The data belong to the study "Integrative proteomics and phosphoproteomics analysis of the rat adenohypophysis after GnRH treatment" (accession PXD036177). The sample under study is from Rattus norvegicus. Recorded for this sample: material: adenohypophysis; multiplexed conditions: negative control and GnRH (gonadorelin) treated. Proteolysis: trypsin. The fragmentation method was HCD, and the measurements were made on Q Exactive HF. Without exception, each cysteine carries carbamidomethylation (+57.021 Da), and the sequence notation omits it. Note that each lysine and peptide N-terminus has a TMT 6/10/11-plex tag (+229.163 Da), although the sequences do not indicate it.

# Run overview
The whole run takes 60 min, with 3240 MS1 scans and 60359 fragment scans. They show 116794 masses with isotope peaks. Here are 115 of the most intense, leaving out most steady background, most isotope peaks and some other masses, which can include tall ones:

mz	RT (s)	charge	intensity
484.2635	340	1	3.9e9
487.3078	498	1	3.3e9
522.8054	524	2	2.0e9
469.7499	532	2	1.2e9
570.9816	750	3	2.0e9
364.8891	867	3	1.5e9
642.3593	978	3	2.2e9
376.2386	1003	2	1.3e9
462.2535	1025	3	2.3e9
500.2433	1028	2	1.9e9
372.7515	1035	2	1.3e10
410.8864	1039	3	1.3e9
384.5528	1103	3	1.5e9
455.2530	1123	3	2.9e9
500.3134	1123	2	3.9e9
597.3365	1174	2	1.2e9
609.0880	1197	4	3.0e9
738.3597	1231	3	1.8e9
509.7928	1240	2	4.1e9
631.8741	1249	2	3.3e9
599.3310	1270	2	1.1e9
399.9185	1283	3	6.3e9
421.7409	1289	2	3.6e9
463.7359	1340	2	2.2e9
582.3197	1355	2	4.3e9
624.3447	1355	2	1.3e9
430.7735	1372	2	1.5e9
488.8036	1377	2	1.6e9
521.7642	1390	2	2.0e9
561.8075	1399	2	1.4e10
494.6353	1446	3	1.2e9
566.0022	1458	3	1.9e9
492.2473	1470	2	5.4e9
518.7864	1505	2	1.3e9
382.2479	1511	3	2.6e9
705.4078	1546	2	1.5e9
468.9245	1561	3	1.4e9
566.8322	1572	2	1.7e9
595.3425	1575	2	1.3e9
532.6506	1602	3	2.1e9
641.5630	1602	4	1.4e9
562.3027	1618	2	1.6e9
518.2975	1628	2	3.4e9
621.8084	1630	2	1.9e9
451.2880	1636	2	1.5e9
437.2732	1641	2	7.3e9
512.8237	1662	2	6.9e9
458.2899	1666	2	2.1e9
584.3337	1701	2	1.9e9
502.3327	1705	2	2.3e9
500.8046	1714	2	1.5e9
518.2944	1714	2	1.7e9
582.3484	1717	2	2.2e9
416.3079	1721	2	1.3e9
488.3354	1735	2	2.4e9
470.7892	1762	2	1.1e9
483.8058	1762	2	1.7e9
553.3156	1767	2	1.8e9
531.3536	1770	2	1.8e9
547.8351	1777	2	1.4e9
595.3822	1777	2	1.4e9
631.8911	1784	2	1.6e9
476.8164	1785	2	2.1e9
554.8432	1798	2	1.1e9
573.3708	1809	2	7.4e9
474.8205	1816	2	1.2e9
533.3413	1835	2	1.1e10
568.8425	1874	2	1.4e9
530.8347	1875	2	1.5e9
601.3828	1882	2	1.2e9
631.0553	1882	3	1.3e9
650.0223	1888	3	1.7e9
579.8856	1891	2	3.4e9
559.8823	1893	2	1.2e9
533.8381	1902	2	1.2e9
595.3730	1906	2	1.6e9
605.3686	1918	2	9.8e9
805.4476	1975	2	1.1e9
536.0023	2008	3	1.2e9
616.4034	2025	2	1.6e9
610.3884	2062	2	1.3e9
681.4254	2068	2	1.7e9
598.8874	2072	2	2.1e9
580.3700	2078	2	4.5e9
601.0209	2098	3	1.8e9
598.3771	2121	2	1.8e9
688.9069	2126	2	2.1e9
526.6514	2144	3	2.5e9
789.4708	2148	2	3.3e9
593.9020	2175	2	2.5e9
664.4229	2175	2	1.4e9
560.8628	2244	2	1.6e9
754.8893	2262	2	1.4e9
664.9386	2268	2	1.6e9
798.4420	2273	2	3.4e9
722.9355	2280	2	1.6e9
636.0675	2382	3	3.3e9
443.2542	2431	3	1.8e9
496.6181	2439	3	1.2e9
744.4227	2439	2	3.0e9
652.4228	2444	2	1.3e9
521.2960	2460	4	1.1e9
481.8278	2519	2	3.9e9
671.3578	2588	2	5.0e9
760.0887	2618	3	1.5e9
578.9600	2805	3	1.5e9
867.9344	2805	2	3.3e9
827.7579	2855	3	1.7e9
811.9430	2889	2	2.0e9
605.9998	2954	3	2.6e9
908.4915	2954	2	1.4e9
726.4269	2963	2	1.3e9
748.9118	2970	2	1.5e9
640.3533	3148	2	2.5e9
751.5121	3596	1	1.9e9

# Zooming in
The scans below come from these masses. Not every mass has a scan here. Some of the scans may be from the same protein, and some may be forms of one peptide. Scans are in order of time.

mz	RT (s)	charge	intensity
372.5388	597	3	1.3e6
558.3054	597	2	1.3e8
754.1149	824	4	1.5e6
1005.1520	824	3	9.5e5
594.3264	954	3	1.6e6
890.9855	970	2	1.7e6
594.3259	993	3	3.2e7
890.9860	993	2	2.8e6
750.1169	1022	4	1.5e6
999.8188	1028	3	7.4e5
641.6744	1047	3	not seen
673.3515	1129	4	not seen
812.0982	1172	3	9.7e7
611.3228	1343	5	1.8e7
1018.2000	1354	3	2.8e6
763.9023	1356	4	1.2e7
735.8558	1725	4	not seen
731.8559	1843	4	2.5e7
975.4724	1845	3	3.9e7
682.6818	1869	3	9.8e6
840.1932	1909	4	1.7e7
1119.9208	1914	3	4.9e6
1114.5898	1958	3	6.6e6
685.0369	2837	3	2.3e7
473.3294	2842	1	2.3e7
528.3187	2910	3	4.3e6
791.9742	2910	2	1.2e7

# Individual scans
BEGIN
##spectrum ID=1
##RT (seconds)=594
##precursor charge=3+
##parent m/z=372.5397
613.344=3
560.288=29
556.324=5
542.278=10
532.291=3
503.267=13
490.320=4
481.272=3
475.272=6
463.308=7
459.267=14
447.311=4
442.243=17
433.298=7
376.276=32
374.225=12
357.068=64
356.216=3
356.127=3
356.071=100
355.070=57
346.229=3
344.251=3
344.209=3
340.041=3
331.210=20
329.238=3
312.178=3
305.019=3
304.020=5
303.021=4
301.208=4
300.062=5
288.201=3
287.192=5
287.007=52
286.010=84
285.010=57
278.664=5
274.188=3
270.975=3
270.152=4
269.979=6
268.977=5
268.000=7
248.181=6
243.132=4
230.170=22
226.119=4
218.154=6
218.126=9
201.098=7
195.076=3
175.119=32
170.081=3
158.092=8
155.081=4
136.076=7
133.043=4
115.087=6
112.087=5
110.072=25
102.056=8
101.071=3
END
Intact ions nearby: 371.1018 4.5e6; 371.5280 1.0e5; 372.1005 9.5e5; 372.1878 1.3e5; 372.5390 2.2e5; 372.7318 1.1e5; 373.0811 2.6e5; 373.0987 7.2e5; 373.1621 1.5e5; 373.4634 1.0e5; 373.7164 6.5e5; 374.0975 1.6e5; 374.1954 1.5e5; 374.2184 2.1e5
What it could be:
1. GSEGPQGVR	almost certain, 99%
Peak assignments: 101.071 = immonium Q, 102.056 = immonium E, 112.087 = immonium R-NH3, 158.092 = y1-NH3, 175.119 = y1, 230.170 = cleaved tag, 270.152 = y5-NH3²⁺, 274.188 = y2, 278.664 = y5²⁺, 287.192 = b1, 331.210 = y3, 346.229 = a2, 356.216 = b2-H2O, 374.225 = b2, 442.243 = y4-NH3, 459.267 = y4, 475.272 = a3, 503.267 = b3, 532.291 = a4, 542.278 = b4-H2O, 556.324 = y5, 560.288 = b4, 613.344 = y6

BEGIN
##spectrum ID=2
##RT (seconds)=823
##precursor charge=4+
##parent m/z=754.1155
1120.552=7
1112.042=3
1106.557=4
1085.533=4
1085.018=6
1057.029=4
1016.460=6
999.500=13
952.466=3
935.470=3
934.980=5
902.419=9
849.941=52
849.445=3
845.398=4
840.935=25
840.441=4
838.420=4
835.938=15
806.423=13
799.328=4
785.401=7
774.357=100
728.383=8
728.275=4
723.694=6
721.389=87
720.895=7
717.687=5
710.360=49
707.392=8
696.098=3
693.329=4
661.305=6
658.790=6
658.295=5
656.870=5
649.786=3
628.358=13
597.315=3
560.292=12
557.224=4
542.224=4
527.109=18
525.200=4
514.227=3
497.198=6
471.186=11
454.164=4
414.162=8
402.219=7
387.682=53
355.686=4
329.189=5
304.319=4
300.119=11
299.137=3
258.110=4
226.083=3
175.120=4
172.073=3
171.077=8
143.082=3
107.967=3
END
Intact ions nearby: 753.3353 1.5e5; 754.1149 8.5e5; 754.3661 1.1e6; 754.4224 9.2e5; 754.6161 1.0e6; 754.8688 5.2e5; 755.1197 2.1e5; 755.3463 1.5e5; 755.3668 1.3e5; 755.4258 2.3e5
What it could be:
1. GDTGPAGP[+15.9949]KGEP[+15.9949]GSP[+15.9949]GENGAP[+15.9949]GQM[+15.9949]GPR	more likely than not, 70%
Peak assignments: 143.082 = internal GP[+15.9949]-CO, 171.077 = internal GP[+15.9949], 172.073 = internal NG, 175.120 = y1, 258.110 = internal P[+15.9949]GS, 299.137 = internal P[+15.9949]GQ, 300.119 = internal GEP[+15.9949], 329.189 = y3, 355.686 = y7-CH4SO²⁺, 387.682 = y7²⁺, 402.219 = b2, 414.162 = internal P[+15.9949]GEN, 471.186 = internal P[+15.9949]GENG, 542.224 = internal P[+15.9949]GENGA, 557.224 = internal P[+15.9949]GSP[+15.9949]GE, 560.292 = b4, 597.315 = y6-CH4SO, 628.358 = b9²⁺, 649.786 = y13-NH3²⁺, 656.870 = b10²⁺, 658.295 = y13²⁺, 661.305 = y6, 710.360 = b6-H2O, 721.389 = b11²⁺, 728.383 = b6, 774.357 = y7, 785.401 = b7, 806.423 = b13²⁺, 838.420 = y9-CH4SO, 840.935 = b14-H2O²⁺, 845.398 = y8, 849.941 = b14²⁺, 902.419 = y9, 934.980 = b16²⁺, 952.466 = y10-CH4SO, 999.500 = b17²⁺, 1016.460 = y10, 1085.018 = b19²⁺, 1112.042 = b20-NH3²⁺, 1120.552 = b20²⁺

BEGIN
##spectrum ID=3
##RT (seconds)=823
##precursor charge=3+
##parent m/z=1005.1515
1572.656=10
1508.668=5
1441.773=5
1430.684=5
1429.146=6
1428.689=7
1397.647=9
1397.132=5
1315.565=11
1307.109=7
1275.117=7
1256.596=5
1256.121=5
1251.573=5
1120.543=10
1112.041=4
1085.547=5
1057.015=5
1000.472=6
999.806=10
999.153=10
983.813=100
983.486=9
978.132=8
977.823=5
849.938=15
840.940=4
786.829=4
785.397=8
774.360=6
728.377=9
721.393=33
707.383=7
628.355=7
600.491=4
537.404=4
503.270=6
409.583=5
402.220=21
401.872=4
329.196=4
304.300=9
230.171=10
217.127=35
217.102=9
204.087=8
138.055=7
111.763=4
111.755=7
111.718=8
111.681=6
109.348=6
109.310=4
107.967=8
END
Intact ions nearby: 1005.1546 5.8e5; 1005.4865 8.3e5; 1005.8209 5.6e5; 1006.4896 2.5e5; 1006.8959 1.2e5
What it could be:
1. GDTGPAGP[+15.9949]KGEP[+15.9949]GSP[+15.9949]GENGAP[+15.9949]GQM[+15.9949]GPR	less likely, 35%
Peak assignments: 230.171 = cleaved tag, 329.196 = y3, 402.220 = b2, 503.270 = b3, 628.355 = b9²⁺, 721.393 = b11²⁺, 728.377 = b6, 774.360 = y7, 785.397 = b7, 786.829 = y16²⁺, 840.940 = b14-H2O²⁺, 849.938 = b14²⁺, 983.813 = precursor-CH4SO³⁺, 999.153 = precursor-H2O³⁺, 1112.041 = b20-NH3²⁺, 1120.543 = b20²⁺, 1251.573 = y13-CH4SO, 1315.565 = y13, 1441.773 = b11, 1508.668 = y16-CH4SO, 1572.656 = y16

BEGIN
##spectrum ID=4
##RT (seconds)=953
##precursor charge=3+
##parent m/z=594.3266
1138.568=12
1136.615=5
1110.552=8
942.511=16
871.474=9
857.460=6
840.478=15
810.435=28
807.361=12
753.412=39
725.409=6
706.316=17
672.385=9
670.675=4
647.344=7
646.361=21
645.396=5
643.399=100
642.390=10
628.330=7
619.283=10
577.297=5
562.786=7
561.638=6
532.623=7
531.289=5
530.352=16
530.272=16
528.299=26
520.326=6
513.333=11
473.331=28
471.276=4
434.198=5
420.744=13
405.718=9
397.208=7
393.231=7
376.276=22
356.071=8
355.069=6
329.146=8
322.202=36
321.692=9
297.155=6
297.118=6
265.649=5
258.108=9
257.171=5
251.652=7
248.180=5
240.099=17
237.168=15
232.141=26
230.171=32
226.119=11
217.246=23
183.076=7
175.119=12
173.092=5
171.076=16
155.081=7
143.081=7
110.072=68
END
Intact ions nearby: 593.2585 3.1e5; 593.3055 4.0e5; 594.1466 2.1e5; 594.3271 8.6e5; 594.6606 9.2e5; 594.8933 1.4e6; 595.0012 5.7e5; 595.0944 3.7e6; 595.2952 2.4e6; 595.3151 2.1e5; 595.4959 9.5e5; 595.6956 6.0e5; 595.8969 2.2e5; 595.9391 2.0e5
What it could be:
1. GPSGPQGP[+15.9949]SGAP[+15.9949]GPK	more likely than not, 70%
Peak assignments: 143.081 = internal GP[+15.9949]-CO, 155.081 = internal GP, 171.076 = internal GP[+15.9949], 226.119 = internal PQ, 230.171 = cleaved tag, 237.168 = y2²⁺, 240.099 = internal GP[+15.9949]S-H2O, 258.108 = internal GP[+15.9949]S, 322.202 = y4²⁺, 329.146 = internal P[+15.9949]SGA, 376.276 = y1, 420.744 = y7-H2O²⁺, 471.276 = b3, 473.331 = y2, 528.299 = b4, 530.352 = y3, 643.399 = y4, 647.344 = y12-NH3²⁺, 753.412 = b6, 810.435 = b7, 840.478 = y7-H2O, 1138.568 = b11

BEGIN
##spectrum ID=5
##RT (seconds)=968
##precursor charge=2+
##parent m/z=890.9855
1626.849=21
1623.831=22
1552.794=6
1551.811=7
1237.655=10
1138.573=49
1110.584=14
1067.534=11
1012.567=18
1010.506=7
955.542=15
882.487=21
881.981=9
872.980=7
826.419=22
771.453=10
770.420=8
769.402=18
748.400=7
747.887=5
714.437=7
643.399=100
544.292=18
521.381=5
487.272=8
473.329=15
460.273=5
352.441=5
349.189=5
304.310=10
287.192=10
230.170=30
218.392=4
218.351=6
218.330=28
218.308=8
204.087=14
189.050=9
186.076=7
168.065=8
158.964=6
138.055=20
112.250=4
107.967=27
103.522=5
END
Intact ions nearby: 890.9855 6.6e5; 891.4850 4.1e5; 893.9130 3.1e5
What it could be:
1. GP[+15.9949]SGPQGPSGAP[+15.9949]GPK	more likely than not, 75%
Peak assignments: 230.170 = cleaved tag, 287.192 = b1, 473.329 = y2, 487.272 = b3, 544.292 = b4, 643.399 = y4, 714.437 = y5, 747.887 = y14²⁺, 769.402 = b6, 771.453 = y6, 826.419 = b7, 881.981 = precursor-H2O²⁺, 955.542 = y8, 1010.506 = b9, 1012.567 = y9, 1067.534 = b10, 1138.573 = b11, 1237.655 = y11

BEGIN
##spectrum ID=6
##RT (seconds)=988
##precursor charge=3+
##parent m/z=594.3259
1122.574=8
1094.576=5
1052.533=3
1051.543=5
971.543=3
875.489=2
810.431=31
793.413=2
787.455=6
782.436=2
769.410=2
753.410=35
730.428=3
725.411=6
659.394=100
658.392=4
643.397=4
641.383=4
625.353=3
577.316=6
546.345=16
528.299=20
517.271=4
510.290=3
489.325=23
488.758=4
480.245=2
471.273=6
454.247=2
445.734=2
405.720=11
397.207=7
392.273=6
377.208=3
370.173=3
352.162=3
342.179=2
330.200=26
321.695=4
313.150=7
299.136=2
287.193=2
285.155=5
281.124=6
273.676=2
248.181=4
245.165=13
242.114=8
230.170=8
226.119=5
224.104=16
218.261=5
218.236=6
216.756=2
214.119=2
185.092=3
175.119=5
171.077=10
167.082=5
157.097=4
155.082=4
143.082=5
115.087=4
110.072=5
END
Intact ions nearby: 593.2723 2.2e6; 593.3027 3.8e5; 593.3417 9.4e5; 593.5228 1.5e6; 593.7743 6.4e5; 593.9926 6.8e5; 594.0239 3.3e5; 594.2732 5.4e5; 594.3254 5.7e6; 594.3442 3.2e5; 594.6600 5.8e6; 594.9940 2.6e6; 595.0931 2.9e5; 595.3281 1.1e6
What it could be:
1. GPSGPQGPSGAP[+15.9949]GP[+15.9949]K	highly likely, 90%
Peak assignments: 143.082 = internal P[+15.9949]G-CO, 155.082 = internal GP, 157.097 = internal PS-CO, 167.082 = internal PS-H2O, 171.077 = internal P[+15.9949]G, 185.092 = internal PS, 224.104 = internal PSG-H2O, 226.119 = internal PQ, 230.170 = cleaved tag, 242.114 = internal PSG, 245.165 = y2²⁺, 273.676 = y3²⁺, 287.193 = b1, 299.136 = internal GPSG, 313.150 = internal PSGA, 330.200 = y4²⁺, 370.173 = internal SGPQ, 471.273 = b3, 489.325 = y2, 510.290 = b4-H2O, 528.299 = b4, 546.345 = y3, 625.353 = b5, 641.383 = y4-H2O, 659.394 = y4, 725.411 = a6, 730.428 = y5, 753.410 = b6, 782.436 = a7, 787.455 = y6, 793.413 = b7-NH3, 810.431 = b7, 971.543 = y8, 1051.543 = b10, 1094.576 = a11, 1122.574 = b11

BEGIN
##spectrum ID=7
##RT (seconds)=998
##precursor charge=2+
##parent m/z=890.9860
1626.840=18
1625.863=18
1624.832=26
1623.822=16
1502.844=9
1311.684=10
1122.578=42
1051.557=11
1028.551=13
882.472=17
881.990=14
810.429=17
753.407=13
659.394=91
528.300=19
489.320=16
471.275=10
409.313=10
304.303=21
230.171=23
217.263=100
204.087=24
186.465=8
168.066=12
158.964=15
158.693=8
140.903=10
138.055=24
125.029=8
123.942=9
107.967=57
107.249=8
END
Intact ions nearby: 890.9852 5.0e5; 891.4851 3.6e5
The same neutral mass as scan 6, at another charge and at about the same time. Recurring here: scan 6's b3, b4, b6, b7, b10, b11, y2 and y4.
What it could be:
1. GPSGPQGPSGAP[+15.9949]GP[+15.9949]K	more likely than not, 75%
Peak assignments: 230.171 = cleaved tag, 471.275 = b3, 489.320 = y2, 528.300 = b4, 659.394 = y4, 753.407 = b6, 810.429 = b7, 881.990 = precursor-H2O²⁺, 882.472 = precursor-NH3²⁺, 1028.551 = y9, 1051.557 = b10, 1122.578 = b11

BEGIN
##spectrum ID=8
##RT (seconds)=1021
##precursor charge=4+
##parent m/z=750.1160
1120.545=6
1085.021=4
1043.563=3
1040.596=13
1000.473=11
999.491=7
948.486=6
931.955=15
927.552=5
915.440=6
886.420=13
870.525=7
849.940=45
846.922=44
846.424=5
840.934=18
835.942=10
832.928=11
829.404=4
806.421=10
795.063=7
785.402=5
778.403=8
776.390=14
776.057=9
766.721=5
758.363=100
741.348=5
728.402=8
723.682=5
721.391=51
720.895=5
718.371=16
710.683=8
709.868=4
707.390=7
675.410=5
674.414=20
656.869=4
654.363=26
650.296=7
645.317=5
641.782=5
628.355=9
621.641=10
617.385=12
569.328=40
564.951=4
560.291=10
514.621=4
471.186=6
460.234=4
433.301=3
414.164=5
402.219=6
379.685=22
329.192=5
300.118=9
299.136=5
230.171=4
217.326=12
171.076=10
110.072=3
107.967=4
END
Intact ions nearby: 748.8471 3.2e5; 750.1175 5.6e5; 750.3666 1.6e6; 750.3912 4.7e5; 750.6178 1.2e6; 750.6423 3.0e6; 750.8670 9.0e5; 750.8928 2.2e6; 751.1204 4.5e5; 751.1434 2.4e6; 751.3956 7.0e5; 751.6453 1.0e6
What it could be:
1. GDTGPAGP[+15.9949]KGEP[+15.9949]GSP[+15.9949]GENGAP[+15.9949]GQMGPR	more likely than not, 70%
Peak assignments: 171.076 = internal GP[+15.9949], 230.171 = cleaved tag, 299.136 = internal P[+15.9949]GQ, 300.118 = internal GEP[+15.9949], 329.192 = y3, 379.685 = y7²⁺, 402.219 = b2, 414.164 = internal P[+15.9949]GEN, 460.234 = y4, 471.186 = internal P[+15.9949]GENG, 560.291 = b4, 628.355 = b9²⁺, 641.782 = y13-NH3²⁺, 645.317 = y6, 650.296 = y13²⁺, 656.869 = b10²⁺, 721.391 = b11²⁺, 741.348 = y7-NH3, 758.363 = y7, 785.402 = b7, 806.421 = b13²⁺, 829.404 = y8, 840.934 = b14-H2O²⁺, 849.940 = b14²⁺, 886.420 = y9, 999.491 = b17²⁺, 1000.473 = y10, 1085.021 = b19²⁺, 1120.545 = b20²⁺

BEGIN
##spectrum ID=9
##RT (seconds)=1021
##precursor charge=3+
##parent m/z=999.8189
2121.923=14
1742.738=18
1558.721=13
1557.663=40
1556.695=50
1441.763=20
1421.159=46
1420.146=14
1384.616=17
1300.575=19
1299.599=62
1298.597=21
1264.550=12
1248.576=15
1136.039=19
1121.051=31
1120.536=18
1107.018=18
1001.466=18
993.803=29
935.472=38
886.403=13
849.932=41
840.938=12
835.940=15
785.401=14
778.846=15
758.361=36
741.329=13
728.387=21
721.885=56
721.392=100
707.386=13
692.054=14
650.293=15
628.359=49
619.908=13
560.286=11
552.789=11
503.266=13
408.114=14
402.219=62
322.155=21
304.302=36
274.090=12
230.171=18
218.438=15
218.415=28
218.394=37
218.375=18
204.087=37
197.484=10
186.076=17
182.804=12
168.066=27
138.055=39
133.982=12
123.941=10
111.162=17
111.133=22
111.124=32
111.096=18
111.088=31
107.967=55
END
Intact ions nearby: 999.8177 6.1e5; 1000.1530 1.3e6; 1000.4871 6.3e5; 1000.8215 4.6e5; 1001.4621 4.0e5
What it could be:
1. GDTGPAGP[+15.9949]KGEP[+15.9949]GSP[+15.9949]GENGAP[+15.9949]GQMGPR	less likely, 25%
2. GDTGPAGP[+15.9949]KGEP[+15.9949]GSP[+15.9949]GENGAPGQM[+15.9949]GPR	less likely, 10%
Peak assignments (first sequence): 230.171 = cleaved tag, 402.219 = b2, 503.266 = b3, 560.286 = b4, 628.359 = b9²⁺, 650.293 = y13²⁺, 721.392 = b11²⁺, 728.387 = b6, 741.329 = y7-NH3, 758.361 = y7, 778.846 = y16²⁺, 785.401 = b7, 840.938 = b14-H2O²⁺, 849.932 = b14²⁺, 886.403 = y9, 993.803 = precursor-H2O³⁺, 1107.018 = y20²⁺, 1120.536 = b20²⁺, 1298.597 = y25²⁺, 1299.599 = y13, 1441.763 = b11, 1556.695 = y16, 1742.738 = y18

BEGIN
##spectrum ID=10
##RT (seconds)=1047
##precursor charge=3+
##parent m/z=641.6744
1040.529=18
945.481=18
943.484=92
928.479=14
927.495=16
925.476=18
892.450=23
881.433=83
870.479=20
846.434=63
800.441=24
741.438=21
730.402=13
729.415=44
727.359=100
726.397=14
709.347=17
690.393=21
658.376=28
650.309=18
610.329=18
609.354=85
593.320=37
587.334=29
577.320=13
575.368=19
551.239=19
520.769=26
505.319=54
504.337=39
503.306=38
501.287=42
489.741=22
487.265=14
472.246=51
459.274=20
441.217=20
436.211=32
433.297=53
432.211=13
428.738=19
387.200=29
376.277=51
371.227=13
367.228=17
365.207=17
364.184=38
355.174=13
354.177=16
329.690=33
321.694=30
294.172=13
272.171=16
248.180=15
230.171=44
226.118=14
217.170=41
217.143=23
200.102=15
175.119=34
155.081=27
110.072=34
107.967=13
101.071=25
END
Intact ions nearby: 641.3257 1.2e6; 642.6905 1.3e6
What it could be: no confident match

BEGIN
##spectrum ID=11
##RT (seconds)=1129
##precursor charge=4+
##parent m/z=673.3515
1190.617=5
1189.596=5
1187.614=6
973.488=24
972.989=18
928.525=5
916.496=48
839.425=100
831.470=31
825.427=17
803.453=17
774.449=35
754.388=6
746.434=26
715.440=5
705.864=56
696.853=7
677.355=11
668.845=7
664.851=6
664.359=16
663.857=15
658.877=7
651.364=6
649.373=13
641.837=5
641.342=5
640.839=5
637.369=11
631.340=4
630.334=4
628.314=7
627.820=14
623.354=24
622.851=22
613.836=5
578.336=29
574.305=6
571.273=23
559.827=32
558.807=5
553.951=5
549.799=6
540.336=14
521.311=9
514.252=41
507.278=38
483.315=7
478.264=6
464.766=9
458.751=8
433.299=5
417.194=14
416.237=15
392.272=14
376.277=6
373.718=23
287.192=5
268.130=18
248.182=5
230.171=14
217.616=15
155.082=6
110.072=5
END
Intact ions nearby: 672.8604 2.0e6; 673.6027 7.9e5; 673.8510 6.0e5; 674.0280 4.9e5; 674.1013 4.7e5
What it could be: no peptide assigned

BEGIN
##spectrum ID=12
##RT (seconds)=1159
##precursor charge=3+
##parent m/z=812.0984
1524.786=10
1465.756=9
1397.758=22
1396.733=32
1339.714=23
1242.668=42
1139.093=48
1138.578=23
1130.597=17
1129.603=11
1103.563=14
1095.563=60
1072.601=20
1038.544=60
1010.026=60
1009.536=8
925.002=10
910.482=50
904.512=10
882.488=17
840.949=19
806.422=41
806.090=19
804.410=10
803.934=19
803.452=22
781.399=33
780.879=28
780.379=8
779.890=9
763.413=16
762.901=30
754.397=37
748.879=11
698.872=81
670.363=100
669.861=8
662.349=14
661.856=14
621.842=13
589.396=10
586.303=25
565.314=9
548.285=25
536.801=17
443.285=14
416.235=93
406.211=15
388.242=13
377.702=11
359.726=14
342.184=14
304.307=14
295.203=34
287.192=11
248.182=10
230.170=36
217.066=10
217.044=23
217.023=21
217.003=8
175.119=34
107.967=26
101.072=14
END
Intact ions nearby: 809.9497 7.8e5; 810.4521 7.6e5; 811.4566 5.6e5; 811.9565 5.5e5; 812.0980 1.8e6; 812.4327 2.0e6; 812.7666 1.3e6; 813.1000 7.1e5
What it could be:
1. GEP[+15.9949]GPAGVQGPP[+15.9949]GPAGEEGKR	more likely than not, 75%
Peak assignments: 101.072 = immonium Q, 175.119 = y1, 230.170 = cleaved tag, 287.192 = b1, 295.203 = y3²⁺, 359.726 = y4²⁺, 388.242 = a2, 416.235 = b2, 536.801 = y8²⁺, 565.314 = y9²⁺, 586.303 = b4, 589.396 = y3, 621.842 = y10²⁺, 661.856 = y11-NH3²⁺, 670.363 = y11²⁺, 698.872 = y12²⁺, 754.397 = b6, 762.901 = y13²⁺, 803.934 = y14-NH3²⁺, 806.090 = precursor-H2O³⁺, 806.422 = precursor-NH3³⁺, 840.949 = y15²⁺, 882.488 = a8, 904.512 = y6, 910.482 = b8, 925.002 = y17²⁺, 1010.026 = y19²⁺, 1038.544 = b9, 1072.601 = y8, 1095.563 = b10, 1129.603 = y9, 1130.597 = b20²⁺, 1242.668 = y10, 1339.714 = y11, 1396.733 = y12, 1524.786 = y13

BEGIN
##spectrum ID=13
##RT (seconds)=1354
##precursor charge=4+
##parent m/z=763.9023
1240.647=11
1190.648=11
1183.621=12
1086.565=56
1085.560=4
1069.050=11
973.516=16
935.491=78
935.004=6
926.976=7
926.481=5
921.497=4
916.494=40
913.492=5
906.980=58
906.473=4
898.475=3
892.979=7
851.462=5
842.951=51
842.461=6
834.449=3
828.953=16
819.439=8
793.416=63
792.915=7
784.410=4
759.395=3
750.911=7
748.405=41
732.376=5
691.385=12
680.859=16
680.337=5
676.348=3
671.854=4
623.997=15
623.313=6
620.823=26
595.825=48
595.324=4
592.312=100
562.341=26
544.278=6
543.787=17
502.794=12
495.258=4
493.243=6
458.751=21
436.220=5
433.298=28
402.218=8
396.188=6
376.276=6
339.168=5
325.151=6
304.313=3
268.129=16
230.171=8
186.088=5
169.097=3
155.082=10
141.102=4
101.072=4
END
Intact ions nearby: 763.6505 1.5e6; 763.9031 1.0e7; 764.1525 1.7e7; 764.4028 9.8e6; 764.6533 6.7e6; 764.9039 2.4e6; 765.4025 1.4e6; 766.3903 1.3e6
What it could be: unknown

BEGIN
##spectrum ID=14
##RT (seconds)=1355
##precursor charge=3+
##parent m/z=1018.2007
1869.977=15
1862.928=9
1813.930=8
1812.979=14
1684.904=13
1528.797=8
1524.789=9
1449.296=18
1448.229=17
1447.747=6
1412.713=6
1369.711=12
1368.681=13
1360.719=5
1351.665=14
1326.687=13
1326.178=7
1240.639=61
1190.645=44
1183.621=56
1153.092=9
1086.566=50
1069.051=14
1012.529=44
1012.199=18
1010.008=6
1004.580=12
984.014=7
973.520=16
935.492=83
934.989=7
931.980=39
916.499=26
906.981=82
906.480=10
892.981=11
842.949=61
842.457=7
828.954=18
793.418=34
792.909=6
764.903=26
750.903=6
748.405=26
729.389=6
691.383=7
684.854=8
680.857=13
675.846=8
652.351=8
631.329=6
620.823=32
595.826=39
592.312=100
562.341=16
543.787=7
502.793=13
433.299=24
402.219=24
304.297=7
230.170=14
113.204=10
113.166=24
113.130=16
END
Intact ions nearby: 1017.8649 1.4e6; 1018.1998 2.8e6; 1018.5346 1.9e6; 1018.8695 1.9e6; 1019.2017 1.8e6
What it could be: unknown

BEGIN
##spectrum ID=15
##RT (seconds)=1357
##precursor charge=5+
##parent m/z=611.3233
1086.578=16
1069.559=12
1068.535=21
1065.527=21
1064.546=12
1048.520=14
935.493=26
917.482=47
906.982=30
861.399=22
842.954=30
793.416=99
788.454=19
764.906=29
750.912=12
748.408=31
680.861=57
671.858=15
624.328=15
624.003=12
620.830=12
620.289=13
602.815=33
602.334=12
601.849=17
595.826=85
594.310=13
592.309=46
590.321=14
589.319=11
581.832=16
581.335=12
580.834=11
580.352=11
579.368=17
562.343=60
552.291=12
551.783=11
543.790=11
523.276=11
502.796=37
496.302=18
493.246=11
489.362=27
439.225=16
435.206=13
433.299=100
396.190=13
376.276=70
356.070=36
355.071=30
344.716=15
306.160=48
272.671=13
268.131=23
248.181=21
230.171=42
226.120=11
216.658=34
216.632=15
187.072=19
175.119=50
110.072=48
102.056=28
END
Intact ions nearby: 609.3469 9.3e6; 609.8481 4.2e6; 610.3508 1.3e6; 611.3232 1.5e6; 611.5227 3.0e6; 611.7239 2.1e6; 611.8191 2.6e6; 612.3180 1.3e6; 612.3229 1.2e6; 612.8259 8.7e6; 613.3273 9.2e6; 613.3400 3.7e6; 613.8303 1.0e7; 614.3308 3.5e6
What it could be: unassigned

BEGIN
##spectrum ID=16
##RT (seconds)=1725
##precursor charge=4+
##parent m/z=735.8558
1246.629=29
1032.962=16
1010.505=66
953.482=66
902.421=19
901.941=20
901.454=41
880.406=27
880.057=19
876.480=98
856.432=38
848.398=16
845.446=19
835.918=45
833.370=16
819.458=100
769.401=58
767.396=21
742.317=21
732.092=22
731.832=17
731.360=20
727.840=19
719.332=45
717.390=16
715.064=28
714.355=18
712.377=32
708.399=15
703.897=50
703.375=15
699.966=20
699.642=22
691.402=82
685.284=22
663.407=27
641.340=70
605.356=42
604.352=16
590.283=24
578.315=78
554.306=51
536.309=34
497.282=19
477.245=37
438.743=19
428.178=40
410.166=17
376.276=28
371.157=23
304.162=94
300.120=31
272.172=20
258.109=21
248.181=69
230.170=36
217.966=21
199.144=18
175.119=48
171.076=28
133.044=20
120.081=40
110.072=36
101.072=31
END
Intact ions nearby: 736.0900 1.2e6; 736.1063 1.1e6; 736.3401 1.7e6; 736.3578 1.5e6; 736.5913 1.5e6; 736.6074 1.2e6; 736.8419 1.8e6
What it could be:
1. GFSGLQGP[+15.9949]P[+15.9949]GSP[+15.9949]GSP[+15.9949]GEQGPSGASGPAGPR	more likely than not, 70%
Peak assignments: 101.072 = immonium Q, 120.081 = immonium F, 171.076 = internal GP[+15.9949], 175.119 = y1, 230.170 = cleaved tag, 258.109 = internal EQ, 272.172 = y2, 300.120 = internal P[+15.9949]GE, 371.157 = internal P[+15.9949]P[+15.9949]GS, 428.178 = internal P[+15.9949]GEQ, 477.245 = y11²⁺, 497.282 = y5, 554.306 = y6, 578.315 = b4, 641.340 = y7, 663.407 = a5, 691.402 = b5, 712.377 = y8, 731.360 = precursor-H2O⁴⁺, 769.401 = y9, 819.458 = b6, 856.432 = y10, 876.480 = b7, 953.482 = y11, 1010.505 = y12, 1032.962 = y23²⁺, 1246.629 = b11

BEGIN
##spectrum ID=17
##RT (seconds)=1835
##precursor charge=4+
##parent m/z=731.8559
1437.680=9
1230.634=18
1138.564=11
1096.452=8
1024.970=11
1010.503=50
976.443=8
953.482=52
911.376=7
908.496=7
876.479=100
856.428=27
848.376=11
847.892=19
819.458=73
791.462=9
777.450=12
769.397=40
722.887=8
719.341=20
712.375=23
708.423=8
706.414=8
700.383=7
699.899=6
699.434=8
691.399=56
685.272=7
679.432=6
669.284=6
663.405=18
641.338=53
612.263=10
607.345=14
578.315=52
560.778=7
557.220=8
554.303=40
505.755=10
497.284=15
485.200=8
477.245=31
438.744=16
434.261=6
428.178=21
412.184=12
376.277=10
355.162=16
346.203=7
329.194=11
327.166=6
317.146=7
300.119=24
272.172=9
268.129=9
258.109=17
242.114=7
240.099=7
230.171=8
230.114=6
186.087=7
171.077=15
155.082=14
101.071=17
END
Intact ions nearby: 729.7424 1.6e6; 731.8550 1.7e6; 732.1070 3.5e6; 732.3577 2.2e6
What it could be:
1. GFSGLQGPP[+15.9949]GSP[+15.9949]GSP[+15.9949]GEQGPSGASGPAGPR	more likely than not, 70%
Peak assignments: 101.071 = immonium Q, 155.082 = internal GP, 171.077 = internal P[+15.9949]G, 186.087 = internal QG, 230.114 = internal EQ-CO, 230.171 = cleaved tag, 240.099 = internal EQ-H2O, 242.114 = internal GPS, 258.109 = internal EQ, 268.129 = internal GPP[+15.9949], 272.172 = y2, 300.119 = internal P[+15.9949]GE, 329.194 = y3, 355.162 = internal PP[+15.9949]GS, 412.184 = internal EQGP, 428.178 = internal P[+15.9949]GEQ, 434.261 = b2, 477.245 = y11²⁺, 485.200 = internal P[+15.9949]GEQG, 497.284 = y5, 505.755 = y12²⁺, 554.303 = y6, 557.220 = internal P[+15.9949]GSP[+15.9949]GE, 560.778 = y13-H2O²⁺, 578.315 = b4, 641.338 = y7, 663.405 = a5, 691.399 = b5, 712.375 = y8, 719.341 = y16²⁺, 769.397 = y9, 791.462 = a6, 819.458 = b6, 847.892 = y19²⁺, 856.428 = y10, 876.479 = b7, 953.482 = y11, 976.443 = y22²⁺, 1010.503 = y12, 1024.970 = y23²⁺, 1138.564 = y13, 1230.634 = b11, 1437.680 = y16

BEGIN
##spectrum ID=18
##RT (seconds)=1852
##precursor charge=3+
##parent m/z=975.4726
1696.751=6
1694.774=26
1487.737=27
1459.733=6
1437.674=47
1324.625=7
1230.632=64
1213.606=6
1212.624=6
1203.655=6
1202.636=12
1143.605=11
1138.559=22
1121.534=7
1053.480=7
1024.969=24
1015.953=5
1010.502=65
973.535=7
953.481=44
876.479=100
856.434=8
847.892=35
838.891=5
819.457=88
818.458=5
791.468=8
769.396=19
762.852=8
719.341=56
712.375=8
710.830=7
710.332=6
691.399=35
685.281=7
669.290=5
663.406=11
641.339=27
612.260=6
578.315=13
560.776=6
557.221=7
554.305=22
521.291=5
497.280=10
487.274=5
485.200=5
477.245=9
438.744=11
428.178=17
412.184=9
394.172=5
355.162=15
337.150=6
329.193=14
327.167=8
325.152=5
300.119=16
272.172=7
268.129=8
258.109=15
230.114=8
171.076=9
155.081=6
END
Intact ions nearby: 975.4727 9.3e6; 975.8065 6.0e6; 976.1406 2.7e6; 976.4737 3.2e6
What it could be:
1. GFSGLQGPP[+15.9949]GSP[+15.9949]GSP[+15.9949]GEQGPSGASGPAGPR	more likely than not, 75%
Peak assignments: 155.081 = internal GP, 171.076 = internal P[+15.9949]G, 230.114 = internal EQ-CO, 258.109 = internal EQ, 268.129 = internal GPP[+15.9949], 272.172 = y2, 300.119 = internal P[+15.9949]GE, 325.152 = internal GPP[+15.9949]G, 329.193 = y3, 355.162 = internal PP[+15.9949]GS, 412.184 = internal EQGP, 428.178 = internal P[+15.9949]GEQ, 477.245 = y11²⁺, 485.200 = internal P[+15.9949]GEQG, 497.280 = y5, 521.291 = b3, 554.305 = y6, 557.221 = internal P[+15.9949]GSP[+15.9949]GE, 560.776 = y13-H2O²⁺, 578.315 = b4, 641.339 = y7, 663.406 = a5, 691.399 = b5, 710.332 = y16-H2O²⁺, 710.830 = y16-NH3²⁺, 712.375 = y8, 719.341 = y16²⁺, 762.852 = y17²⁺, 769.396 = y9, 819.457 = b6, 838.891 = y19-H2O²⁺, 847.892 = y19²⁺, 856.434 = y10, 876.479 = b7, 953.481 = y11, 973.535 = b8, 1010.502 = y12, 1024.969 = y23²⁺, 1053.480 = y24²⁺, 1121.534 = y13-NH3, 1138.559 = y13, 1143.605 = b10, 1202.636 = a11, 1212.624 = b11-H2O, 1213.606 = b11-NH3, 1230.632 = b11, 1324.625 = y15, 1437.674 = y16, 1459.733 = a14, 1487.737 = b14, 1694.774 = y19

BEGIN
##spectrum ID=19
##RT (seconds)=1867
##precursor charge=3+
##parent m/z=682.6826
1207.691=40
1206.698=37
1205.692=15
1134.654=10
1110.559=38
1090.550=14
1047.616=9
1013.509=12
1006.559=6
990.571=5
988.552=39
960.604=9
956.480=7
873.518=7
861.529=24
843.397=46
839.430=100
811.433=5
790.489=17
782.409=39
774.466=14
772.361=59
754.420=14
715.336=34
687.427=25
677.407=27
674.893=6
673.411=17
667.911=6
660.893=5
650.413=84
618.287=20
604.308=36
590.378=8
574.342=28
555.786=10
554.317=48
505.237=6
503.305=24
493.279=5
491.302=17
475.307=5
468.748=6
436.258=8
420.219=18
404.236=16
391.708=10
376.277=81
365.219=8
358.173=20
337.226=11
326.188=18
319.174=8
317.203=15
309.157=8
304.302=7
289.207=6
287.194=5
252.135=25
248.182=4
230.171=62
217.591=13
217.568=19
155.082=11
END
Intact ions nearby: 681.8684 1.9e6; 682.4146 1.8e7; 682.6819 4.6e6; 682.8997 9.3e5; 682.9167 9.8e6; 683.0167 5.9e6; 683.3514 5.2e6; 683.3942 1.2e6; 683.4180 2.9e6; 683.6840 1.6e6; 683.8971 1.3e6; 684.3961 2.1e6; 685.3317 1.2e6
What it could be:
1. GPP[+15.9949]GPMGPPGLAGPP[+15.9949]GESGR	more likely than not, 70%
Peak assignments: 230.171 = cleaved tag, 252.135 = internal GPP, 287.194 = b1, 309.157 = internal GPPG, 319.174 = y3, 358.173 = y7²⁺, 365.219 = internal PPGL, 436.258 = internal PPGLA, 493.279 = internal PPGLAG, 505.237 = y5, 554.317 = b4, 555.786 = y12²⁺, 604.308 = y13²⁺, 618.287 = y6, 715.336 = y7, 772.361 = y8, 782.409 = b6, 811.433 = a7, 839.430 = b7, 843.397 = y9, 956.480 = y10, 1013.509 = y11, 1090.550 = b10, 1110.559 = y12

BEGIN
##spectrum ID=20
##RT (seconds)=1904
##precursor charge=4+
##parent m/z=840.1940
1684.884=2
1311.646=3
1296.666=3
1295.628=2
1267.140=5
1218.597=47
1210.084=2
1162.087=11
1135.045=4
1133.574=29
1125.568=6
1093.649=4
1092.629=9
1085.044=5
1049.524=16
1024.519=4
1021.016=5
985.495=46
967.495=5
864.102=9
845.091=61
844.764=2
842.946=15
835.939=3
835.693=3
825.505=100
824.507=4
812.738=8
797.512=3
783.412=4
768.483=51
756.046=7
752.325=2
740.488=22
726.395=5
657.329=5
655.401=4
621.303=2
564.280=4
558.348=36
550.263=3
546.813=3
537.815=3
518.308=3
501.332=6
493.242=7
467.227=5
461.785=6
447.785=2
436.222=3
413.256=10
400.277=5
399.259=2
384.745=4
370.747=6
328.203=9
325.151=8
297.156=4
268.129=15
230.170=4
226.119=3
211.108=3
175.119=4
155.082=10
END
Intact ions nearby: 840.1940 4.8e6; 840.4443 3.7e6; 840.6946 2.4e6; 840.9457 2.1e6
What it could be: unidentified

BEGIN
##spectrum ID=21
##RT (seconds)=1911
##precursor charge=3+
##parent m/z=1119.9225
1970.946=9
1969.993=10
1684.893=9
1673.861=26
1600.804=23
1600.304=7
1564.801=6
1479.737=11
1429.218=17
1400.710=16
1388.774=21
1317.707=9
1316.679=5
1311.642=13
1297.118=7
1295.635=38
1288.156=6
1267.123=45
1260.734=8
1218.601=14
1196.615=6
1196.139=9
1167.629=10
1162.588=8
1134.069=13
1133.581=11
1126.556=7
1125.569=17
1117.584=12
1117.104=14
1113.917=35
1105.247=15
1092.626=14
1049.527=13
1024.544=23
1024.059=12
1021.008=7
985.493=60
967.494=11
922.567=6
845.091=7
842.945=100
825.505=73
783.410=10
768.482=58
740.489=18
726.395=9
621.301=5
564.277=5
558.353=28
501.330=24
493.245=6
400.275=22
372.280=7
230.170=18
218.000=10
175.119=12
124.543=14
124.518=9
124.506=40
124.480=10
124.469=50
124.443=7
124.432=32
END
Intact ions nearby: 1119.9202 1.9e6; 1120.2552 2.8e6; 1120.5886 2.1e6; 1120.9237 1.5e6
What it could be: none found

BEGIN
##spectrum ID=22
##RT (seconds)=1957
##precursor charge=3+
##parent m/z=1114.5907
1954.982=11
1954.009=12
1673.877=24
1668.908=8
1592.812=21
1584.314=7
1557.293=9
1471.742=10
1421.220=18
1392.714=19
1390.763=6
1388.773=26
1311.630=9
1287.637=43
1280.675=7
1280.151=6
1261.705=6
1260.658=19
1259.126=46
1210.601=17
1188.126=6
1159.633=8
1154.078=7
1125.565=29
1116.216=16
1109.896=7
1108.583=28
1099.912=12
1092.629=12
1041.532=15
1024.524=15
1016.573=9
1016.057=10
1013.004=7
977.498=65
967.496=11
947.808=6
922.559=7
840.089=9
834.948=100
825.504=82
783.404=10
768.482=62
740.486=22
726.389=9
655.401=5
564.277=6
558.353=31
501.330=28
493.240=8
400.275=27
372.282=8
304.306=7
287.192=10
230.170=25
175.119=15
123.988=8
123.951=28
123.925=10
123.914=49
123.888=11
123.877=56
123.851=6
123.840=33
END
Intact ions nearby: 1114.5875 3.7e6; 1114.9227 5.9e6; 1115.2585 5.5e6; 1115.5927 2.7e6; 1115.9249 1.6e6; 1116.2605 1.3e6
What it could be:
1. GLTGPIGPP[+15.9949]GPAGAP[+15.9949]GDKGETGPSGPAGPTGAR	more likely than not, 75%
Peak assignments: 175.119 = y1, 230.170 = cleaved tag, 287.192 = b1, 372.282 = a2, 400.275 = b2, 493.240 = internal PP[+15.9949]GPAG, 501.330 = b3, 558.353 = b4, 655.401 = b5, 726.389 = y8, 740.486 = a6, 768.482 = b6, 783.404 = y9, 825.504 = b7, 834.948 = y16²⁺, 922.559 = b8, 967.496 = y11, 977.498 = y19²⁺, 1013.004 = y20²⁺, 1016.057 = b18²⁺, 1024.524 = y12, 1041.532 = y21²⁺, 1092.629 = b10, 1108.583 = precursor-H2O³⁺, 1125.565 = y13, 1154.078 = y24²⁺, 1159.633 = b21²⁺, 1188.126 = b22²⁺, 1210.601 = y25²⁺, 1259.126 = y26²⁺, 1287.637 = y27²⁺, 1311.630 = y15, 1388.773 = b14, 1392.714 = b27²⁺, 1421.220 = b28²⁺, 1471.742 = y31²⁺, 1584.314 = b32²⁺, 1668.908 = y16, 1673.877 = b17, 1954.009 = y19

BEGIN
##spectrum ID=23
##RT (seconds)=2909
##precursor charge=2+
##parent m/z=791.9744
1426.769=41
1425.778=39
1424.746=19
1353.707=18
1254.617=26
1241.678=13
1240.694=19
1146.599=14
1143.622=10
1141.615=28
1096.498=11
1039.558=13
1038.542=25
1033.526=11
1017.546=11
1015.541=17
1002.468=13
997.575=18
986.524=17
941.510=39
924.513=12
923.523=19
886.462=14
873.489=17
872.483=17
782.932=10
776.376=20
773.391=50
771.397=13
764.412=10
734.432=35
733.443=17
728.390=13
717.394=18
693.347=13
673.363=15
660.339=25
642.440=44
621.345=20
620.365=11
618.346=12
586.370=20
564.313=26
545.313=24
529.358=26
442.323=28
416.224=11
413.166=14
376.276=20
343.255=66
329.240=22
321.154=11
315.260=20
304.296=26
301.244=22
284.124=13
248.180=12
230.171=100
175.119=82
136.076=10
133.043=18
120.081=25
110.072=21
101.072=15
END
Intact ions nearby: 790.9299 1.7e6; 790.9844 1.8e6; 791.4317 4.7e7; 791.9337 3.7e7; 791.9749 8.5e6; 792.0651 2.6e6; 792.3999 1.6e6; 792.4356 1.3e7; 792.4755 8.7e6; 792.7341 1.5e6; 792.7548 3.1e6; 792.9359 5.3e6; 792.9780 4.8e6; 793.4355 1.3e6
What it could be:
1. LVSLPEEIGQLR	almost certain, 99%
Peak assignments: 101.072 = immonium Q, 175.119 = y1, 230.171 = cleaved tag, 315.260 = a1, 343.255 = b1, 442.323 = b2, 529.358 = b3, 586.370 = y5, 642.440 = b4, 941.510 = y8, 997.575 = b7, 1141.615 = y10, 1240.694 = y11

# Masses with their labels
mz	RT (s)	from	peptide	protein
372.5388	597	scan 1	GSEGPQGVR	Col1a1
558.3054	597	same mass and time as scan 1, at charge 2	GSEGPQGVR	Col1a1
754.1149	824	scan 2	GDTGPAGP[+15.9949]KGEP[+15.9949]GSP[+15.9949]GENGAP[+15.9949]GQM[+15.9949]GPR (uncertain)	Col1a1, if the peptide is right
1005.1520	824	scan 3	GDTGPAGP[+15.9949]KGEP[+15.9949]GSP[+15.9949]GENGAP[+15.9949]GQM[+15.9949]GPR (only a guess)	Col1a1, if the peptide is right
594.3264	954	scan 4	GPSGPQGP[+15.9949]SGAP[+15.9949]GPK (uncertain)	Col1a1, if the peptide is right
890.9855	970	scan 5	GP[+15.9949]SGPQGPSGAP[+15.9949]GPK (uncertain)	Col1a1, if the peptide is right
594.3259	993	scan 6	GPSGPQGPSGAP[+15.9949]GP[+15.9949]K	Col1a1
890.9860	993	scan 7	GPSGPQGPSGAP[+15.9949]GP[+15.9949]K (uncertain)	Col1a1, if the peptide is right
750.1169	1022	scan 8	GDTGPAGP[+15.9949]KGEP[+15.9949]GSP[+15.9949]GENGAP[+15.9949]GQMGPR (uncertain)	Col1a1, if the peptide is right
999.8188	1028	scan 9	GDTGPAGP[+15.9949]KGEP[+15.9949]GSP[+15.9949]GENGAP[+15.9949]GQMGPR (only a guess)	Col1a1, if the peptide is right
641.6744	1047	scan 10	not assigned	-
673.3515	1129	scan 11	not assigned	-
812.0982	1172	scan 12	GEP[+15.9949]GPAGVQGPP[+15.9949]GPAGEEGKR (uncertain)	Col1a1, if the peptide is right
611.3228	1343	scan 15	not assigned	-
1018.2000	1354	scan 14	not assigned	-
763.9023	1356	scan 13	not assigned	-
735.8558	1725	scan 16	GFSGLQGP[+15.9949]P[+15.9949]GSP[+15.9949]GSP[+15.9949]GEQGPSGASGPAGPR (uncertain)	Col1a1, if the peptide is right
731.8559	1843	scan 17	GFSGLQGPP[+15.9949]GSP[+15.9949]GSP[+15.9949]GEQGPSGASGPAGPR (uncertain)	Col1a1, if the peptide is right
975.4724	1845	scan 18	GFSGLQGPP[+15.9949]GSP[+15.9949]GSP[+15.9949]GEQGPSGASGPAGPR (uncertain)	Col1a1, if the peptide is right
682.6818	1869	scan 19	GPP[+15.9949]GPMGPPGLAGPP[+15.9949]GESGR (uncertain)	Col1a1, if the peptide is right
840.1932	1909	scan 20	not assigned	-
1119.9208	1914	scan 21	not assigned	-
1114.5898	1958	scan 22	GLTGPIGPP[+15.9949]GPAGAP[+15.9949]GDKGETGPSGPAGPTGAR (uncertain)	Col1a1, if the peptide is right
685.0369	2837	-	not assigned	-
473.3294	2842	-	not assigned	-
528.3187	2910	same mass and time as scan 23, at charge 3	LVSLPEEIGQLR	Lrch3
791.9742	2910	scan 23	LVSLPEEIGQLR	Lrch3

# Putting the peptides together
- Scans 1 and 6: 2 peptides of Collagen alpha-1(I) chain (Col1a1, P02454). These scans cover residues 351-359 and 405-419 of its 1453 residues. Scans 2, 3, 4, 5, 7, 8, 9, 12, 16, 17, 18, 19 and 22 may belong here too.